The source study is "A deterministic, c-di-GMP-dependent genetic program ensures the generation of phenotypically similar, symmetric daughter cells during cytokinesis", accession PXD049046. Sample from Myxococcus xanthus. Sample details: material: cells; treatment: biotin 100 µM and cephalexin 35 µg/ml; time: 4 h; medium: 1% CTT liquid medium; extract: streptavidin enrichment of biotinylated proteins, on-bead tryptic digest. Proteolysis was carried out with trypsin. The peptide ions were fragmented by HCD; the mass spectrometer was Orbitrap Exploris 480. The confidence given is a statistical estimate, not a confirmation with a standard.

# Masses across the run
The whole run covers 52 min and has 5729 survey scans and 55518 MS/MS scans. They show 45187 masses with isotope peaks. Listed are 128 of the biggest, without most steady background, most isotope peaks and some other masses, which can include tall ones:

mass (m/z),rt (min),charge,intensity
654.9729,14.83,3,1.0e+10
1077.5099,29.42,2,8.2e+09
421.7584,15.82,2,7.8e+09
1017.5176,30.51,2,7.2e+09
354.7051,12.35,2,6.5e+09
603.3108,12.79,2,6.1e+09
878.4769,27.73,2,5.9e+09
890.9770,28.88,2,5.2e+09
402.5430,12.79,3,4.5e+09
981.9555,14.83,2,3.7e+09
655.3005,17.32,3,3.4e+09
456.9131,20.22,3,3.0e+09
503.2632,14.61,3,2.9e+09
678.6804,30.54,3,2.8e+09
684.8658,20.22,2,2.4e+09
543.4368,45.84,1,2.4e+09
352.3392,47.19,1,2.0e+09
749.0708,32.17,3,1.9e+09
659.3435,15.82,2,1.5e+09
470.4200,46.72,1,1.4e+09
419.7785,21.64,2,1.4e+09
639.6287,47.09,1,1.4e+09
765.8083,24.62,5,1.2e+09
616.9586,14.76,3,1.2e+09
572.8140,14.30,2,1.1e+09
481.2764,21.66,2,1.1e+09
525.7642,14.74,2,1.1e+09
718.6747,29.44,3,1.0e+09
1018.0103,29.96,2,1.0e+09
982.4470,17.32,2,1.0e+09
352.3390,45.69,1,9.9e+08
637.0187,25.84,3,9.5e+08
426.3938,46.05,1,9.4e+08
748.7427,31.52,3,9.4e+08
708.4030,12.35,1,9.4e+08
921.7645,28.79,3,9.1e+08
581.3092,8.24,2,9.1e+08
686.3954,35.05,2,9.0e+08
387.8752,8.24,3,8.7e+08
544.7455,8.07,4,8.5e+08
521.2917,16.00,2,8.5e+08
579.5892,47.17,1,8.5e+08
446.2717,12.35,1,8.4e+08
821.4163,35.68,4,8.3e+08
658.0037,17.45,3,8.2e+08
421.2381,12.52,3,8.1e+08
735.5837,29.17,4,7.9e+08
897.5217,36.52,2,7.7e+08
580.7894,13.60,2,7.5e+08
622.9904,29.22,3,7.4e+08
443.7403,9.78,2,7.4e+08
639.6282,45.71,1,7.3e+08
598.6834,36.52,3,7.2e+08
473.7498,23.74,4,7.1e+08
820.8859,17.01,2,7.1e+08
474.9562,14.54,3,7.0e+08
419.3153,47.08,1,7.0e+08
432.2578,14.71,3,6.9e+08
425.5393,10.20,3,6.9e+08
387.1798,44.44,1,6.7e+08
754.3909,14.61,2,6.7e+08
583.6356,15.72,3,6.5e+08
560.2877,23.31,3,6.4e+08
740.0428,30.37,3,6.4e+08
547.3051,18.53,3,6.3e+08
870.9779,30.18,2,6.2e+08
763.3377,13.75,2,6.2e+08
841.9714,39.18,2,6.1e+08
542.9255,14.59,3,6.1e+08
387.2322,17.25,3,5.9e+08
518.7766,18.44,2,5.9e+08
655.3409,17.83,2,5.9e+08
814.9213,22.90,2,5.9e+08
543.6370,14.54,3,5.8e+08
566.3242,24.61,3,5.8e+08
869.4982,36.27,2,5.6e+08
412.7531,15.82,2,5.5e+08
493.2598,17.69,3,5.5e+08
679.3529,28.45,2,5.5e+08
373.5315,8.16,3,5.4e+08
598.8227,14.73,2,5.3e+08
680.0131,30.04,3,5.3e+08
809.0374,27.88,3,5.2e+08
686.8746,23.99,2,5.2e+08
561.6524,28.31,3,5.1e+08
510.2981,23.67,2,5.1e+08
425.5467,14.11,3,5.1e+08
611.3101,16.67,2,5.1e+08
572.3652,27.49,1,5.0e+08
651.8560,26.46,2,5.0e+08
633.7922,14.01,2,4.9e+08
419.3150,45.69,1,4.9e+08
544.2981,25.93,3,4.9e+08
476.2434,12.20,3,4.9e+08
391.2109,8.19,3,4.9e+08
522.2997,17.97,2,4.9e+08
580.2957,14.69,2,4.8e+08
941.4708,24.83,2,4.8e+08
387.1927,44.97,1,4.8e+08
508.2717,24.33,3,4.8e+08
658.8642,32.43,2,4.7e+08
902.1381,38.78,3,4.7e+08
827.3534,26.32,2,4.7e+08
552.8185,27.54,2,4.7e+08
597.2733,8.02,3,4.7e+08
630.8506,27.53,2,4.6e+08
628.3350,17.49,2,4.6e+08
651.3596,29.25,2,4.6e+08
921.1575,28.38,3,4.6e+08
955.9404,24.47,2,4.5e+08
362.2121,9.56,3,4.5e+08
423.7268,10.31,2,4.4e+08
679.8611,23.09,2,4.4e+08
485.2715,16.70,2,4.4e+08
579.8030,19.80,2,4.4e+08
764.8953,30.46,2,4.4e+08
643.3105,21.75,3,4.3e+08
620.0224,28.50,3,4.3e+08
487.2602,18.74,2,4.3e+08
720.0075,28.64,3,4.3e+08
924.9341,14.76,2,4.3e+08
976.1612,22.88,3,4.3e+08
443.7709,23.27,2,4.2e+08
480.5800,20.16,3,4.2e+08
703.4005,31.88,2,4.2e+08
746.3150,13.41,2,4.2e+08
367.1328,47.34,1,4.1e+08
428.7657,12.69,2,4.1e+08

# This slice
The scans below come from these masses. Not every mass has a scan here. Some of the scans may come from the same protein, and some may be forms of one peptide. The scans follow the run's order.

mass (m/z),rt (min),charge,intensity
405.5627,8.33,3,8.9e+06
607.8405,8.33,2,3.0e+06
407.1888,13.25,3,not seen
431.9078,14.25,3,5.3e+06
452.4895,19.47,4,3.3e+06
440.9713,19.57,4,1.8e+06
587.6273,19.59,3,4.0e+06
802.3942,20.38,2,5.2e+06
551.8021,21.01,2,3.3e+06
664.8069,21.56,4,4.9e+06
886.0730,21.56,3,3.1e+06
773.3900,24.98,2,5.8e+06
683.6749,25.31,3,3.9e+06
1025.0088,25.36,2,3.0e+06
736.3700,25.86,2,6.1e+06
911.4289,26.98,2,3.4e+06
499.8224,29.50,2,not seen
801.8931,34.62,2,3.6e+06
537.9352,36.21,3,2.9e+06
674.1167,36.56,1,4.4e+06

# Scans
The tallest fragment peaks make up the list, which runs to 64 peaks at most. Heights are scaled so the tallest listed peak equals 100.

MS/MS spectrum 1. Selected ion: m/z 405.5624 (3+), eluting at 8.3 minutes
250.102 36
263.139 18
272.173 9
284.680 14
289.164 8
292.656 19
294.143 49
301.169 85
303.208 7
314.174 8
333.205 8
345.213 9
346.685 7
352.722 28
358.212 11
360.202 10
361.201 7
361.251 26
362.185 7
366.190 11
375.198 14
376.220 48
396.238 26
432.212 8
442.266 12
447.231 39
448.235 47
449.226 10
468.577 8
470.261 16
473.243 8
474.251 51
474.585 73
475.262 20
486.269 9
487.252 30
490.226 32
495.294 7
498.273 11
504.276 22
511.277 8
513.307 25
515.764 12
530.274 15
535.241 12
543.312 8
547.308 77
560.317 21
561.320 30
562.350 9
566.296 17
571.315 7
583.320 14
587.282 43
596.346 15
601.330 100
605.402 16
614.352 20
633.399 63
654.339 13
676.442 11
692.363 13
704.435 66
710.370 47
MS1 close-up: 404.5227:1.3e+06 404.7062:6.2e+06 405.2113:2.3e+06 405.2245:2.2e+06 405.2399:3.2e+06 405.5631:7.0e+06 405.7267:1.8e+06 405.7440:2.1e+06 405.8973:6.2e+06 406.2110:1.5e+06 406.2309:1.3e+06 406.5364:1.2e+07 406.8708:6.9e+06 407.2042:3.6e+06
Rank 1: AKLEATPQGTAK
Est. probability: 90%
Fragment ions: 292.656 [y6-NH3 2+], 301.169 [y6 2+], 314.174 [int LEA], 358.212 [y4-H2O], 376.220 [y4], 442.266 [b4], 486.269 [y5-H2O], 487.252 [y5-NH3], 495.294 [b5-H2O], 504.276 [y5], 513.307 [b5], 583.320 [y6-H2O], 596.346 [b6-H2O], 601.330 [y6], 614.352 [b6]
Another precursor seems to contribute: KVMGGGTPDEAR/3 at m/z 406.54, with 375.198 [y3], 490.226 [y4], 530.274 [b6], 587.282 [y5]

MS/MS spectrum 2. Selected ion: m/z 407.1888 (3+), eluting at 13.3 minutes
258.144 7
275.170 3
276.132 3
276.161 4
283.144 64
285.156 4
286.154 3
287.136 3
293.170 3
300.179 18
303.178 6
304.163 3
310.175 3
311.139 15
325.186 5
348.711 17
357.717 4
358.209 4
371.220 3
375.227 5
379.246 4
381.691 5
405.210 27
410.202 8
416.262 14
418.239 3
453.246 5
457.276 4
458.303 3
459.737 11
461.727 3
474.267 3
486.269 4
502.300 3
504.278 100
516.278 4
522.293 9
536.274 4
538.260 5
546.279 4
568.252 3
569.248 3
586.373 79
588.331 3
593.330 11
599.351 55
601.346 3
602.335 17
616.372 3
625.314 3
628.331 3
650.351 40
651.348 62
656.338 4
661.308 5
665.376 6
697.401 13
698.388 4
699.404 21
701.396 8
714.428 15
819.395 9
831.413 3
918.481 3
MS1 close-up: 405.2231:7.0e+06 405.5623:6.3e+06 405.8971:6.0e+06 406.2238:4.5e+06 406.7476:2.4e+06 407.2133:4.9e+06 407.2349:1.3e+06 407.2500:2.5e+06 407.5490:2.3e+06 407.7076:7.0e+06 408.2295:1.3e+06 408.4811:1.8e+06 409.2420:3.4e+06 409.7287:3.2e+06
Rank 1: IC[+57.0215]DGLDYAHR
Est. probability: 75%
Competing matches: LC[+57.0215]DGLDYAHR (prob. 10%)
Fragment ions (best match): 546.279 [y4], 661.308 [y5], 831.413 [y7]

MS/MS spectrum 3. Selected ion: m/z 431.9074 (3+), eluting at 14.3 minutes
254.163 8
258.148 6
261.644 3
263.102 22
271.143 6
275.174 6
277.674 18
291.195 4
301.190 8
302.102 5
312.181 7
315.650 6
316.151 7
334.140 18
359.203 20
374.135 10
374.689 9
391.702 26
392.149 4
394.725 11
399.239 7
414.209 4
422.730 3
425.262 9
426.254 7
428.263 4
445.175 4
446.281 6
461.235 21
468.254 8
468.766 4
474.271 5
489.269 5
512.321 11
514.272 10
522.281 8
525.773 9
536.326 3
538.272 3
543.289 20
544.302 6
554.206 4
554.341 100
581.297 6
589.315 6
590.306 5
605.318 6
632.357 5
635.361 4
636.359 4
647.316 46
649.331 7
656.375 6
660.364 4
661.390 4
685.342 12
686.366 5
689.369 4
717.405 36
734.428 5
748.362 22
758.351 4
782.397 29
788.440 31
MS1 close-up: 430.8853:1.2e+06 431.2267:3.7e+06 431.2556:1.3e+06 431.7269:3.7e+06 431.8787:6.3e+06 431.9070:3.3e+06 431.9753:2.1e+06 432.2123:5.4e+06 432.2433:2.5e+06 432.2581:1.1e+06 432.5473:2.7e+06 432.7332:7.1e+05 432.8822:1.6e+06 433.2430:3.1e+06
Rank 1: LKGGGVPMEIHR
Est. probability: 90%
Fragment ions: 312.181 [y2], 391.702 [y6 2+], 425.262 [y3], 461.235 [y8-NH3 2+], 512.321 [b6], 685.342 [y5], 782.397 [y6]
Another precursor seems to contribute: GGEDFAYPRPGK/3 at m/z 431.88, with 301.190 [y3], 554.341 [y5], 717.405 [y6], 788.440 [y7]

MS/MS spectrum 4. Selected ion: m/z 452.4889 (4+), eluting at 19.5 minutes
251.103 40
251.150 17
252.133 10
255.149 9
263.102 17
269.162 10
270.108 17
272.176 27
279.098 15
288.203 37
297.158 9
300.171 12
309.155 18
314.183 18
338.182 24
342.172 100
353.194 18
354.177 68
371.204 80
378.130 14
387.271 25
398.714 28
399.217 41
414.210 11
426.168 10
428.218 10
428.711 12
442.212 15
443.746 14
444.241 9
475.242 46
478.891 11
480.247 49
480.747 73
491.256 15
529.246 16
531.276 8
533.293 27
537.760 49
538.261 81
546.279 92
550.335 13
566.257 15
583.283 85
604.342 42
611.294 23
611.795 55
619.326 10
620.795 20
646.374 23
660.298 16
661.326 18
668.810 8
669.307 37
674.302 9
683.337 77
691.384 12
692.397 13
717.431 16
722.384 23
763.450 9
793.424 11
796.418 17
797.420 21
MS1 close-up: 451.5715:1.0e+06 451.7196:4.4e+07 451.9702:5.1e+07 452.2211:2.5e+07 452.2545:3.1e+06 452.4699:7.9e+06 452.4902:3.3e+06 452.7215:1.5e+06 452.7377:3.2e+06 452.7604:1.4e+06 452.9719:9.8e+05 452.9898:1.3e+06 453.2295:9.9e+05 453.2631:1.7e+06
Rank 1: QINDVHGHLAGDYVLR
Est. probability: 90%
Fragment ions: 288.203 [y2], 338.182 [b3-H2O], 354.177 [b6 2+], 387.271 [y3], 442.212 [b8-H2O 2+], 550.335 [y4], 619.326 [y11 2+], 620.795 [b12-NH3 2+], 722.384 [y6], 793.424 [y7]
Another precursor seems to contribute: KGQGPDFDYLHAHYR/4 at m/z 451.72, with 314.183 [b3], 371.204 [b4], 475.242 [y3], 546.279 [y4], 583.283 [b6], 683.337 [y5], 796.418 [y6]

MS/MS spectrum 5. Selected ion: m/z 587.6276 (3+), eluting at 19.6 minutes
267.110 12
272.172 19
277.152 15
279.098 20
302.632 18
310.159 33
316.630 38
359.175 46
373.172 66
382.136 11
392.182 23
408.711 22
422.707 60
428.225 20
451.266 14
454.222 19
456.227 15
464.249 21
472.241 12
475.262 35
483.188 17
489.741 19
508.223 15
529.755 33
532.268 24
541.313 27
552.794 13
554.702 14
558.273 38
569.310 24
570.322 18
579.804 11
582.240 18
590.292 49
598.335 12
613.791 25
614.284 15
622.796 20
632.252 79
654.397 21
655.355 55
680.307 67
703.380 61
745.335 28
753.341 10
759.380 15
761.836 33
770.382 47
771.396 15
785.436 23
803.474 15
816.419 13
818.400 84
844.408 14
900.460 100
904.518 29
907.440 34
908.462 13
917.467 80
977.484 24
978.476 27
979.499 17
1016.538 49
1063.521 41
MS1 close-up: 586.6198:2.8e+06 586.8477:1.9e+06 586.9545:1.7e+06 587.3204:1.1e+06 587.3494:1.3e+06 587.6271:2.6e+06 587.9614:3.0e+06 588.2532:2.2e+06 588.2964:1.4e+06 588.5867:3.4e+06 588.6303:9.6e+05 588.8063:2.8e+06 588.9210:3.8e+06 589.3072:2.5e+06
Rank 1: DQHNHIVVDLDNVSR
Est. probability: 99%
Fragment ions: 316.630 [b5 2+], 373.172 [b6 2+], 422.707 [b7 2+], 472.241 [b8 2+], 475.262 [y4], 529.755 [b9 2+], 590.292 [y5], 632.252 [b5], 703.380 [y6], 745.335 [b6], 818.400 [y7], 844.408 [b7], 917.467 [y8], 1016.538 [y9]

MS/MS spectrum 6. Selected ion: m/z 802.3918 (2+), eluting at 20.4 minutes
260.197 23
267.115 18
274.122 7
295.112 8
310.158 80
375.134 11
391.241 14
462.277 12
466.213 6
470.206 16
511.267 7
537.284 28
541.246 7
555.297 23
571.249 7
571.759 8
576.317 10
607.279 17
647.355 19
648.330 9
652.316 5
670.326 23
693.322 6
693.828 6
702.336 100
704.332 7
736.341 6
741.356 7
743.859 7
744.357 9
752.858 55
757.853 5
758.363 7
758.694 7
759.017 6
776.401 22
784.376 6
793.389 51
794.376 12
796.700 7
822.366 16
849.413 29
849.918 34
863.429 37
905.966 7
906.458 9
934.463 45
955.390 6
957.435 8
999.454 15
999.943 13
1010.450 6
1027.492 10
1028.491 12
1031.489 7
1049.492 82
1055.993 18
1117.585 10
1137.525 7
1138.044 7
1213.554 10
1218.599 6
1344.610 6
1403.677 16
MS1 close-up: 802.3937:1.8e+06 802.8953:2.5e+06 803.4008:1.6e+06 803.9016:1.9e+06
Rank 1: VTK[+226.0776]DASEANAMLK
Est. probability: 90%
Fragment ions: 260.197 [y2], 391.241 [y3], 462.277 [y4], 470.206 [int K[+226.0776]D], 537.284 [b3-H2O], 541.246 [int K[+226.0776]DA], 555.297 [b3], 571.759 [b9 2+], 576.317 [y5], 607.279 [b10 2+], 647.355 [y6], 652.316 [b4-H2O], 670.326 [b4], 693.322 [y11-H2O 2+], 693.828 [y11-NH3 2+], 702.336 [y11 2+], 741.356 [b5], 743.859 [y12-H2O 2+], 744.357 [y12-NH3 2+], 752.858 [y12 2+], 776.401 [y7], 793.389 [precursor-H2O 2+], 863.429 [y8], 934.463 [y9], 957.435 [b7], 1010.450 [b8-H2O], 1028.491 [b8], 1031.489 [y10-H2O], 1049.492 [y10], 1213.554 [b10], 1344.610 [b11], 1403.677 [y11]

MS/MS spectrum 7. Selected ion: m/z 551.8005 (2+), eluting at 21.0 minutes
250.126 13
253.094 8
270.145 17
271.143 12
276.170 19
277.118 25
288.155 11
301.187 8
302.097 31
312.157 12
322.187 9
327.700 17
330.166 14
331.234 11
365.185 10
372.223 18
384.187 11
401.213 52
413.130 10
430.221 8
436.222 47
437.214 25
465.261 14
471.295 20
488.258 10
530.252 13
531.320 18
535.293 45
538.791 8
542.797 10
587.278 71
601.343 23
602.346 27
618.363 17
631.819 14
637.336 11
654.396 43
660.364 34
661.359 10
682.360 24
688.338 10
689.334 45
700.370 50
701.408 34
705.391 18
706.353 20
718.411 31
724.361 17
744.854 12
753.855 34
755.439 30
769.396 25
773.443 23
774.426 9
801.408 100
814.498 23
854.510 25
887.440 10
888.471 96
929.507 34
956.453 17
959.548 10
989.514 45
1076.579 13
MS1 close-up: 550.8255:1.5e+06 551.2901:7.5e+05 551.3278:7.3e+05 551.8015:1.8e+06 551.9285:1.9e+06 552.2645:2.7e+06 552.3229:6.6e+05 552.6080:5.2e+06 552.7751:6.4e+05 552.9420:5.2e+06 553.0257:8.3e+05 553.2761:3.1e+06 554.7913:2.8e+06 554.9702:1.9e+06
Rank 1: LTDLEAELAK
Est. probability: 99%
Fragment ions: 312.157 [b3-H2O], 330.166 [b3], 331.234 [y3], 436.222 [y8-NH3 2+], 531.320 [y5], 542.797 [precursor-H2O 2+], 660.364 [y6], 755.439 [y7-H2O], 773.443 [y7], 888.471 [y8], 989.514 [y9]
Another precursor seems to contribute: IAHDISSYSFVAM[+15.9949]AK/3 at m/z 552.61, with 322.187 [b3], 365.185 [y3], 437.214 [b4], 535.293 [y5], 637.336 [b6], 682.360 [y6], 724.361 [b7], 769.396 [y7]

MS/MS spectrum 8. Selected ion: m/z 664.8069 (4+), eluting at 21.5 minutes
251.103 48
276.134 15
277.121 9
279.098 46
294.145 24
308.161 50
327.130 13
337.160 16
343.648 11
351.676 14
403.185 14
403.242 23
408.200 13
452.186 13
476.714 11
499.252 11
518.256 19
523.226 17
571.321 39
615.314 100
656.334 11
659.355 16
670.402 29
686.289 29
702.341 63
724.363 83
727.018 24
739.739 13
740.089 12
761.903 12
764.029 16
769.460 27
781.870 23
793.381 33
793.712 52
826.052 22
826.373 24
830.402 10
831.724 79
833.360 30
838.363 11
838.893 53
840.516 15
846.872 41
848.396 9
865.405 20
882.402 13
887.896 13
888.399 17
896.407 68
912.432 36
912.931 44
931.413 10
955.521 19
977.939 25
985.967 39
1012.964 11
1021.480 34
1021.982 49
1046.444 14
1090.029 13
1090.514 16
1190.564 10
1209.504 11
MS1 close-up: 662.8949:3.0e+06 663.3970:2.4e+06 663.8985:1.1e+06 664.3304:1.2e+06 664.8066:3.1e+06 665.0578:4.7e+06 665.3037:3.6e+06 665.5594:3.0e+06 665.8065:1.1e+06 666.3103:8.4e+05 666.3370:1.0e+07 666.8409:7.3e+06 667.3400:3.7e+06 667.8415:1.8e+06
Rank 1: YDAQHAFFNDTRPEVYSPDNAAK
Est. probability: 99%
Fragment ions: 251.103 [a2], 279.098 [b2], 308.161 [y6 2+], 327.130 [int PDN], 337.160 [int AQH], 343.648 [b6 2+], 351.676 [y7 2+], 408.200 [int AQHA], 452.186 [int DAQH], 518.256 [y5], 615.314 [y6], 686.289 [b6], 702.341 [y7], 724.363 [y13 2+], 727.018 [y19 3+], 781.870 [y14 2+], 793.381 [y21 3+], 793.712 [y21 3+ iso1], 831.724 [y22 3+], 833.360 [b7], 838.363 [b14-NH3 2+], 838.893 [y15 2+], 846.872 [b14 2+], 865.405 [y8], 887.896 [b15-NH3 2+], 888.399 [b15-NH3 2+ iso1], 896.407 [b15 2+], 912.432 [y16 2+], 912.931 [y16 2+ iso1], 977.939 [b16 2+], 985.967 [y17 2+], 1012.964 [y18-NH3 2+], 1021.480 [y18 2+], 1021.982 [y18 2+ iso1], 1090.029 [y19 2+], 1190.564 [y11], 1209.504 [b10]

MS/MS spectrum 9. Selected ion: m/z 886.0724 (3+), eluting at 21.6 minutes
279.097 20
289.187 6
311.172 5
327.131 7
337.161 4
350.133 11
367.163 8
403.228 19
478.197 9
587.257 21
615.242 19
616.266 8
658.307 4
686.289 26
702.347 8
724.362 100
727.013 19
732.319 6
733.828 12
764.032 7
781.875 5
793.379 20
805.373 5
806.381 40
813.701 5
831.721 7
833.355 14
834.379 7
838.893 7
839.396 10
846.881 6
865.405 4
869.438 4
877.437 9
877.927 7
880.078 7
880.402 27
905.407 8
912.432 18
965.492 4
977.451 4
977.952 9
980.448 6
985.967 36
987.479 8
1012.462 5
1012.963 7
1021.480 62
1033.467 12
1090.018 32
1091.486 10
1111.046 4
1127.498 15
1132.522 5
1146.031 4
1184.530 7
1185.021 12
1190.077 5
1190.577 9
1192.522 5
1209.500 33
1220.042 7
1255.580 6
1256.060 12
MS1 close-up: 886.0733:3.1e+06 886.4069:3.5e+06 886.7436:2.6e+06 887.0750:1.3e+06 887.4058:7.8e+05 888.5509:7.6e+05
Same neutral mass as scan 8, at another charge and at about the same time. The peaks in common include that scan's y14 2+, y15 2+, y16 2+, y17 2+, y18 2+, y19 2+, y21 3+ and y22 3+.
Rank 1: YDAQHAFFNDTRPEVYSPDNAAK
Est. probability: 99%
Fragment ions: 279.097 [b2], 289.187 [y3], 327.131 [int PDN], 337.161 [int AQH], 350.133 [b3], 403.228 [y4], 478.197 [b4], 587.257 [a5], 615.242 [b5], 686.289 [b6], 702.347 [y7], 724.362 [y13 2+], 733.828 [b12 2+], 781.875 [y14 2+], 793.379 [y21 3+], 831.721 [y22 3+], 833.355 [b7], 838.893 [y15 2+], 839.396 [y15 2+ iso1], 846.881 [b14 2+], 865.405 [y8], 880.078 [precursor-H2O 3+], 880.402 [precursor-NH3 3+], 912.432 [y16 2+], 977.451 [y17-NH3 2+], 977.952 [b16 2+], 985.967 [y17 2+], 1012.462 [b17-H2O 2+], 1012.963 [y18-NH3 2+], 1021.480 [y18 2+], 1090.018 [y19 2+], 1127.498 [b19 2+], 1184.530 [b20 2+], 1190.577 [y11], 1209.500 [b10], 1220.042 [b21 2+]

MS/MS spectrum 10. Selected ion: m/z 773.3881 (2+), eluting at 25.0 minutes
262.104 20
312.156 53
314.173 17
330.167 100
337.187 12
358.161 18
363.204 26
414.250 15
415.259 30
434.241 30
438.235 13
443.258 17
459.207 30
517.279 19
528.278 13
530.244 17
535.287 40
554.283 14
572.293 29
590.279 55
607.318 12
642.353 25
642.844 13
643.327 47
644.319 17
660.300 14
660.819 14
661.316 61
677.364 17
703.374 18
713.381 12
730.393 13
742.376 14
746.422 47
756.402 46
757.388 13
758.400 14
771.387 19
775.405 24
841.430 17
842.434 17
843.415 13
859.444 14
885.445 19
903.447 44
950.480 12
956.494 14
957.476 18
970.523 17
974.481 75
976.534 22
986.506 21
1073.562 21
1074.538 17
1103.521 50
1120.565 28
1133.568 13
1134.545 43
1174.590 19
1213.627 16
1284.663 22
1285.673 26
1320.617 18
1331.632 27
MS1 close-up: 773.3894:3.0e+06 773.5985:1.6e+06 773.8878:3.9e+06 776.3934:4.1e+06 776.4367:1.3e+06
Against scan 7, the neutral mass is about 443.18 Da heavier. The peaks in common include scan 7's b3. Moved by the same mass: that scan's y5 to 974.481 (y9 here), y6 to 1103.521 (y10 here), y8 to 1331.632 (y12 here).
Rank 1: LTDLEAELAKEAQD
Est. probability: 99%
Fragment ions: 262.104 [y2], 312.156 [b3-H2O], 314.173 [int LEA], 330.167 [b3], 358.161 [int DLE], 459.207 [int TDLE], 554.283 [b5-H2O], 572.293 [b5], 590.279 [y5], 607.318 [b11 2+], 642.844 [b12 2+], 643.327 [b6], 661.316 [y6], 903.447 [y8], 956.494 [b9], 974.481 [y9], 1103.521 [y10], 1213.627 [b11], 1284.663 [b12], 1285.673 [b12 iso1], 1331.632 [y12]

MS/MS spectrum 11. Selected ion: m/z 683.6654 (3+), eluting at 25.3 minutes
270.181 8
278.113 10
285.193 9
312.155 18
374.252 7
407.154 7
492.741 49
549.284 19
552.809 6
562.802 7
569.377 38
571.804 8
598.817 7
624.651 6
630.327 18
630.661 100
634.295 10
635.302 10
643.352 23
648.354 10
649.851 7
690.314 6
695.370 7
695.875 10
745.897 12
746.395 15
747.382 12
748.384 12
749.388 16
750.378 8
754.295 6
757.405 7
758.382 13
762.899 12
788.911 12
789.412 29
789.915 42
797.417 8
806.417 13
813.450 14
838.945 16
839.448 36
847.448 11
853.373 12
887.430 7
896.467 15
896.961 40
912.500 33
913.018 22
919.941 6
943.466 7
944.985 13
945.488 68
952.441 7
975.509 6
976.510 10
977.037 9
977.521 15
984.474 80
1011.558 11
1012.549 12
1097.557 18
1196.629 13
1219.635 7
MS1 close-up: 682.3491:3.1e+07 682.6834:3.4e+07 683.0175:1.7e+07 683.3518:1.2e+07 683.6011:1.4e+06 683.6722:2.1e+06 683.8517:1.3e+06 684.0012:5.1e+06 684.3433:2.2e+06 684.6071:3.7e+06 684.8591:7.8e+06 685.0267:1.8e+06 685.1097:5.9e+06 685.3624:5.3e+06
Rank 1: YGGEEFAVVLPEDGPDKAR
Est. probability: 99%
Fragment ions: 270.181 [int AVV], 278.113 [b3], 374.252 [y3], 407.154 [b4], 492.741 [y9 2+], 549.284 [y10 2+], 598.817 [y11 2+], 643.352 [y6], 648.354 [y12 2+], 757.405 [y14 2+], 758.382 [y7], 853.373 [b8], 887.430 [y8], 943.466 [y18 2+], 952.441 [b9], 984.474 [y9], 1097.557 [y10], 1196.629 [y11]

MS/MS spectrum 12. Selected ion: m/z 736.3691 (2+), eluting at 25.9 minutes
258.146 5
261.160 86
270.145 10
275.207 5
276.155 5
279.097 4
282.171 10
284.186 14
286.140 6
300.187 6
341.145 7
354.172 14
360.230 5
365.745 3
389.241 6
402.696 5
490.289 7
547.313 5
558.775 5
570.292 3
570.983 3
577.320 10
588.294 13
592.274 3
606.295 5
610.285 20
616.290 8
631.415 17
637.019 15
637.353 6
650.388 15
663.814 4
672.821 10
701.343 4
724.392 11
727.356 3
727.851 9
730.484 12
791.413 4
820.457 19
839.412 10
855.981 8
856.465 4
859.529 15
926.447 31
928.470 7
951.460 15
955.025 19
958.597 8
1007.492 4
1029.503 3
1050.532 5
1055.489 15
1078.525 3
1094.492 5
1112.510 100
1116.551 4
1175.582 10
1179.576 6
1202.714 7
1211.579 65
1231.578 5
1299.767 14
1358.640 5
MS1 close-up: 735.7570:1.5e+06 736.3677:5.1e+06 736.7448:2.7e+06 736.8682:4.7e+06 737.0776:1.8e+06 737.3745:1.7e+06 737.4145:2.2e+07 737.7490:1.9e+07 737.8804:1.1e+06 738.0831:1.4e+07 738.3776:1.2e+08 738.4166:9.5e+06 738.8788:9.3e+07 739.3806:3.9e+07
Rank 1: LFVGESDFSTLEK
Est. probability: 99%
Fragment ions: 258.146 [y2-H2O], 261.160 [b2], 276.155 [y2], 286.140 [int VGE], 360.230 [b3], 389.241 [y3], 490.289 [y4], 577.320 [y5], 606.295 [y11 2+], 724.392 [y6], 727.356 [precursor-H2O 2+], 727.851 [precursor-NH3 2+], 839.412 [y7], 926.447 [y8], 1055.489 [y9], 1094.492 [y10-H2O], 1112.510 [y10], 1211.579 [y11], 1358.640 [y12]

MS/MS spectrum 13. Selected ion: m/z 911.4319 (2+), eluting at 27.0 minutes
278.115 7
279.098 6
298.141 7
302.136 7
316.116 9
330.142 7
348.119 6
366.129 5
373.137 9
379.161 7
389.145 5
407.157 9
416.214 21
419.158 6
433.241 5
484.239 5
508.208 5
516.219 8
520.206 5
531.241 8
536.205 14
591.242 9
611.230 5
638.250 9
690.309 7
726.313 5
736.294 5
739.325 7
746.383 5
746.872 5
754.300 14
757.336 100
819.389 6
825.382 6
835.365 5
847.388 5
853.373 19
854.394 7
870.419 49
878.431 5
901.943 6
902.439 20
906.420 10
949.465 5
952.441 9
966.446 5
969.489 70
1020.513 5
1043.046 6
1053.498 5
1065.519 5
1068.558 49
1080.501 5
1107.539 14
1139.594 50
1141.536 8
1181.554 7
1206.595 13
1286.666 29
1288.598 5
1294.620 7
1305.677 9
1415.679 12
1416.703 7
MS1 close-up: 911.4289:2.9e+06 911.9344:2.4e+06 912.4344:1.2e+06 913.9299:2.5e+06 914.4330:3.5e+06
Compared with scan 11, this peptide measures about 227.13 Da lighter. Recurring here: that scan's b3, b4, b8 and b9. Moved by the same mass: scan 11's y9 to 757.336 (y7 here), y10 to 870.419 (y8 here), y11 to 969.489 (y9 here).
Rank 1: YGGEEFAVVLPEDGPDK
Est. probability: 99%
Fragment ions: 278.115 [b3], 316.116 [int GEE], 373.137 [int GGEE], 379.161 [a4], 389.145 [b4-H2O], 407.157 [b4], 416.214 [y4], 531.241 [y5], 611.230 [int PEDGPD], 726.313 [a7], 736.294 [b7-H2O], 739.325 [y7-H2O], 754.300 [b7], 757.336 [y7], 825.382 [a8], 835.365 [b8-H2O], 853.373 [b8], 870.419 [y8], 952.441 [b9], 969.489 [y9], 1065.519 [b10], 1068.558 [y10], 1139.594 [y11], 1286.666 [y12]

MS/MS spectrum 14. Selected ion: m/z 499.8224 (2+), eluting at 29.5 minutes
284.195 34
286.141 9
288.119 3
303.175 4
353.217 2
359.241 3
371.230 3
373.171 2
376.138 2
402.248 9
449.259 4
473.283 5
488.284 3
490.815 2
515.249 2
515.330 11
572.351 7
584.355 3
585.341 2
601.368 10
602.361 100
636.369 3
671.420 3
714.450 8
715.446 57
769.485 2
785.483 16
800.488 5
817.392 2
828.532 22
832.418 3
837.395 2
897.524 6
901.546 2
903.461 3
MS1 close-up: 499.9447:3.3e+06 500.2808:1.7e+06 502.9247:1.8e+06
Rank 1: GLLISLVQR
Est. probability: 99%
Fragment ions: 284.195 [b3], 303.175 [y2], 402.248 [y3], 490.815 [precursor-H2O 2+], 515.330 [y4], 584.355 [y5-H2O], 585.341 [y5-NH3], 602.361 [y5], 715.446 [y6], 828.532 [y7]

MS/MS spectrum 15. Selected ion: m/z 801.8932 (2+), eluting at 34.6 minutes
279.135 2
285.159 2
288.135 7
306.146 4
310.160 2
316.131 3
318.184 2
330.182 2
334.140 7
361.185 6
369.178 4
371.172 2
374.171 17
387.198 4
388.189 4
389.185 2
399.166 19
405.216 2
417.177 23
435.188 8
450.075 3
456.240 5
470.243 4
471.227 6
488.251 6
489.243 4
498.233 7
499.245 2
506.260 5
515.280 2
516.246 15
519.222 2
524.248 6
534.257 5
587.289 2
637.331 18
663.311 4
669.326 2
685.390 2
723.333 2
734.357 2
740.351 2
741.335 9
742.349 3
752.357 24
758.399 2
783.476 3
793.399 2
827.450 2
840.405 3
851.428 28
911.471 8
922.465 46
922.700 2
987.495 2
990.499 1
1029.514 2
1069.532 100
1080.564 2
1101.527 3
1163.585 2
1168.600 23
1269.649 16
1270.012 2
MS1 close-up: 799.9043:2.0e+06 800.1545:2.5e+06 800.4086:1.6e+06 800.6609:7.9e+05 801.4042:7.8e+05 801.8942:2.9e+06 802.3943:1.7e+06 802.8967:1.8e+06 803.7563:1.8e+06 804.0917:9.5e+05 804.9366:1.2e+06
Rank 1: EGFTVFAVDLYEGR
Est. probability: 99%
Fragment ions: 306.146 [a3], 316.131 [b3-H2O], 318.184 [int VFA], 334.140 [b3], 361.185 [y3], 405.216 [int GFTV], 417.177 [b4-H2O], 435.188 [b4], 506.260 [a5], 516.246 [b5-H2O], 524.248 [y4], 534.257 [b5], 637.331 [y5], 663.311 [b6-H2O], 734.357 [b7-H2O], 752.357 [b7], 851.428 [b8], 922.465 [y8], 1069.532 [y9], 1168.600 [y10], 1269.649 [y11]

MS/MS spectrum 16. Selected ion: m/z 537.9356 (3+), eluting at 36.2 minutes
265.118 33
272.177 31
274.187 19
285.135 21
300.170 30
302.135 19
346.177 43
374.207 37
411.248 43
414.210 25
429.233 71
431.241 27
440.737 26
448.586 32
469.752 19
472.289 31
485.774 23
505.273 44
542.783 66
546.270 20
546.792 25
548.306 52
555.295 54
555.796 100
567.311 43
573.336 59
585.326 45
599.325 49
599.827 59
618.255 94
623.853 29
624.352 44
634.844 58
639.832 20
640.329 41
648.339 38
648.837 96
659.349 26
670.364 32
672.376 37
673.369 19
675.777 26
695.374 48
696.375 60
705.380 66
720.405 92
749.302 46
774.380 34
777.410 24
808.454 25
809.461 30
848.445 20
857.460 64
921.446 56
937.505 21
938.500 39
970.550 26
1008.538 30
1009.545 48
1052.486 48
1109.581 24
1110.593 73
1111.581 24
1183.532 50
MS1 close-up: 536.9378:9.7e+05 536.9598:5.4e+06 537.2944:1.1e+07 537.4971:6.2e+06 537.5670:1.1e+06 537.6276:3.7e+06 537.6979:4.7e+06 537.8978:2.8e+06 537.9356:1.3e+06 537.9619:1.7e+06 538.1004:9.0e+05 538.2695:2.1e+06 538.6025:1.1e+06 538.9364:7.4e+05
Rank 1: TLTLMMFDIDHFK
Est. probability: 90%
Fragment ions: 414.210 [y3-NH3], 431.241 [y3], 546.270 [y4], 659.349 [y5], 774.380 [y6], 921.446 [y7], 1052.486 [y8], 1183.532 [y9]
Another precursor seems to contribute: SLLWTAELFHHVR/3 at m/z 536.96, with 274.187 [y2], 411.248 [y3], 548.306 [y4], 672.376 [b6], 695.374 [y5], 808.454 [y6], 937.505 [y7], 1008.538 [y8], 1109.581 [y9]

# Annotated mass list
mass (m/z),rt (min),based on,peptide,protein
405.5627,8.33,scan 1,AKLEATPQGTAK,FHA domain/tetratricopeptide repeat protein (Q1D9D4)
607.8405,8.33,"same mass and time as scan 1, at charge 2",AKLEATPQGTAK,FHA domain/tetratricopeptide repeat protein (Q1D9D4)
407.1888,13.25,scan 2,IC[+57.0215]DGLDYAHR (I or L uncertain),Protein kinase (A0AAE6G2E3)
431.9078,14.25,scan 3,LKGGGVPMEIHR,Dienelactone hydrolase family protein (Q1CX75)
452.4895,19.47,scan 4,QINDVHGHLAGDYVLR,diguanylate cyclase (A0AAE6KR83)
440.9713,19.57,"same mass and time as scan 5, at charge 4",DQHNHIVVDLDNVSR,diguanylate cyclase (A0AAE6KR83)
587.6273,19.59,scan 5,DQHNHIVVDLDNVSR,diguanylate cyclase (A0AAE6KR83)
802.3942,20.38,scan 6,VTK[+226.0776]DASEANAMLK,Dienelactone hydrolase family protein (Q1CX75)
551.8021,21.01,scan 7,LTDLEAELAK,FHA domain/tetratricopeptide repeat protein (Q1D9D4)
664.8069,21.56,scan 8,YDAQHAFFNDTRPEVYSPDNAAK,Dienelactone hydrolase family protein (Q1CX75)
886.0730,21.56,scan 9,YDAQHAFFNDTRPEVYSPDNAAK,Dienelactone hydrolase family protein (Q1CX75)
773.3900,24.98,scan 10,LTDLEAELAKEAQD,FHA domain/tetratricopeptide repeat protein (Q1D9D4)
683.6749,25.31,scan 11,YGGEEFAVVLPEDGPDKAR,diguanylate cyclase (A0AAE6KR83)
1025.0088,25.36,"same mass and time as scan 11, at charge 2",YGGEEFAVVLPEDGPDKAR,diguanylate cyclase (A0AAE6KR83)
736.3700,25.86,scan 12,LFVGESDFSTLEK,Protein kinase (A0AAE6G2E3)
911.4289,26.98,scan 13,YGGEEFAVVLPEDGPDK,diguanylate cyclase (A0AAE6KR83)
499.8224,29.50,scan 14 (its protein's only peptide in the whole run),GLLISLVQR,rfbA (rests on one peptide)
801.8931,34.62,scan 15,EGFTVFAVDLYEGR,Dienelactone hydrolase family protein (Q1CX75)
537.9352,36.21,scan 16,TLTLMMFDIDHFK,diguanylate cyclase (A0AAE6KR83)
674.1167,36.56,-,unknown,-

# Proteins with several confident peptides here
- Scans 1, 7 and 10: 3 peptides of FHA domain/tetratricopeptide repeat protein (MXAN_2520, Q1D9D4). These scans cover residues 408-419 and 474-487 of its 704 residues.
- Scans 2 and 12: 2 peptides of Protein kinase (BHS09_23230, A0AAE6G2E3). These scans cover residues 124-133 and 223-235 of its 941 residues.
- Scans 3, 6, 8, 9 and 15: 4 peptides of Dienelactone hydrolase family protein (MXAN_6883, Q1CX75). These scans cover residues 54-80 and 176-210 of its 224 residues.
- Scans 4, 5, 11, 13 and 16: 5 peptides of diguanylate cyclase (BHS09_07540, A0AAE6KR83). These scans cover residues 50-64, 164-192 and 211-229 of its 293 residues.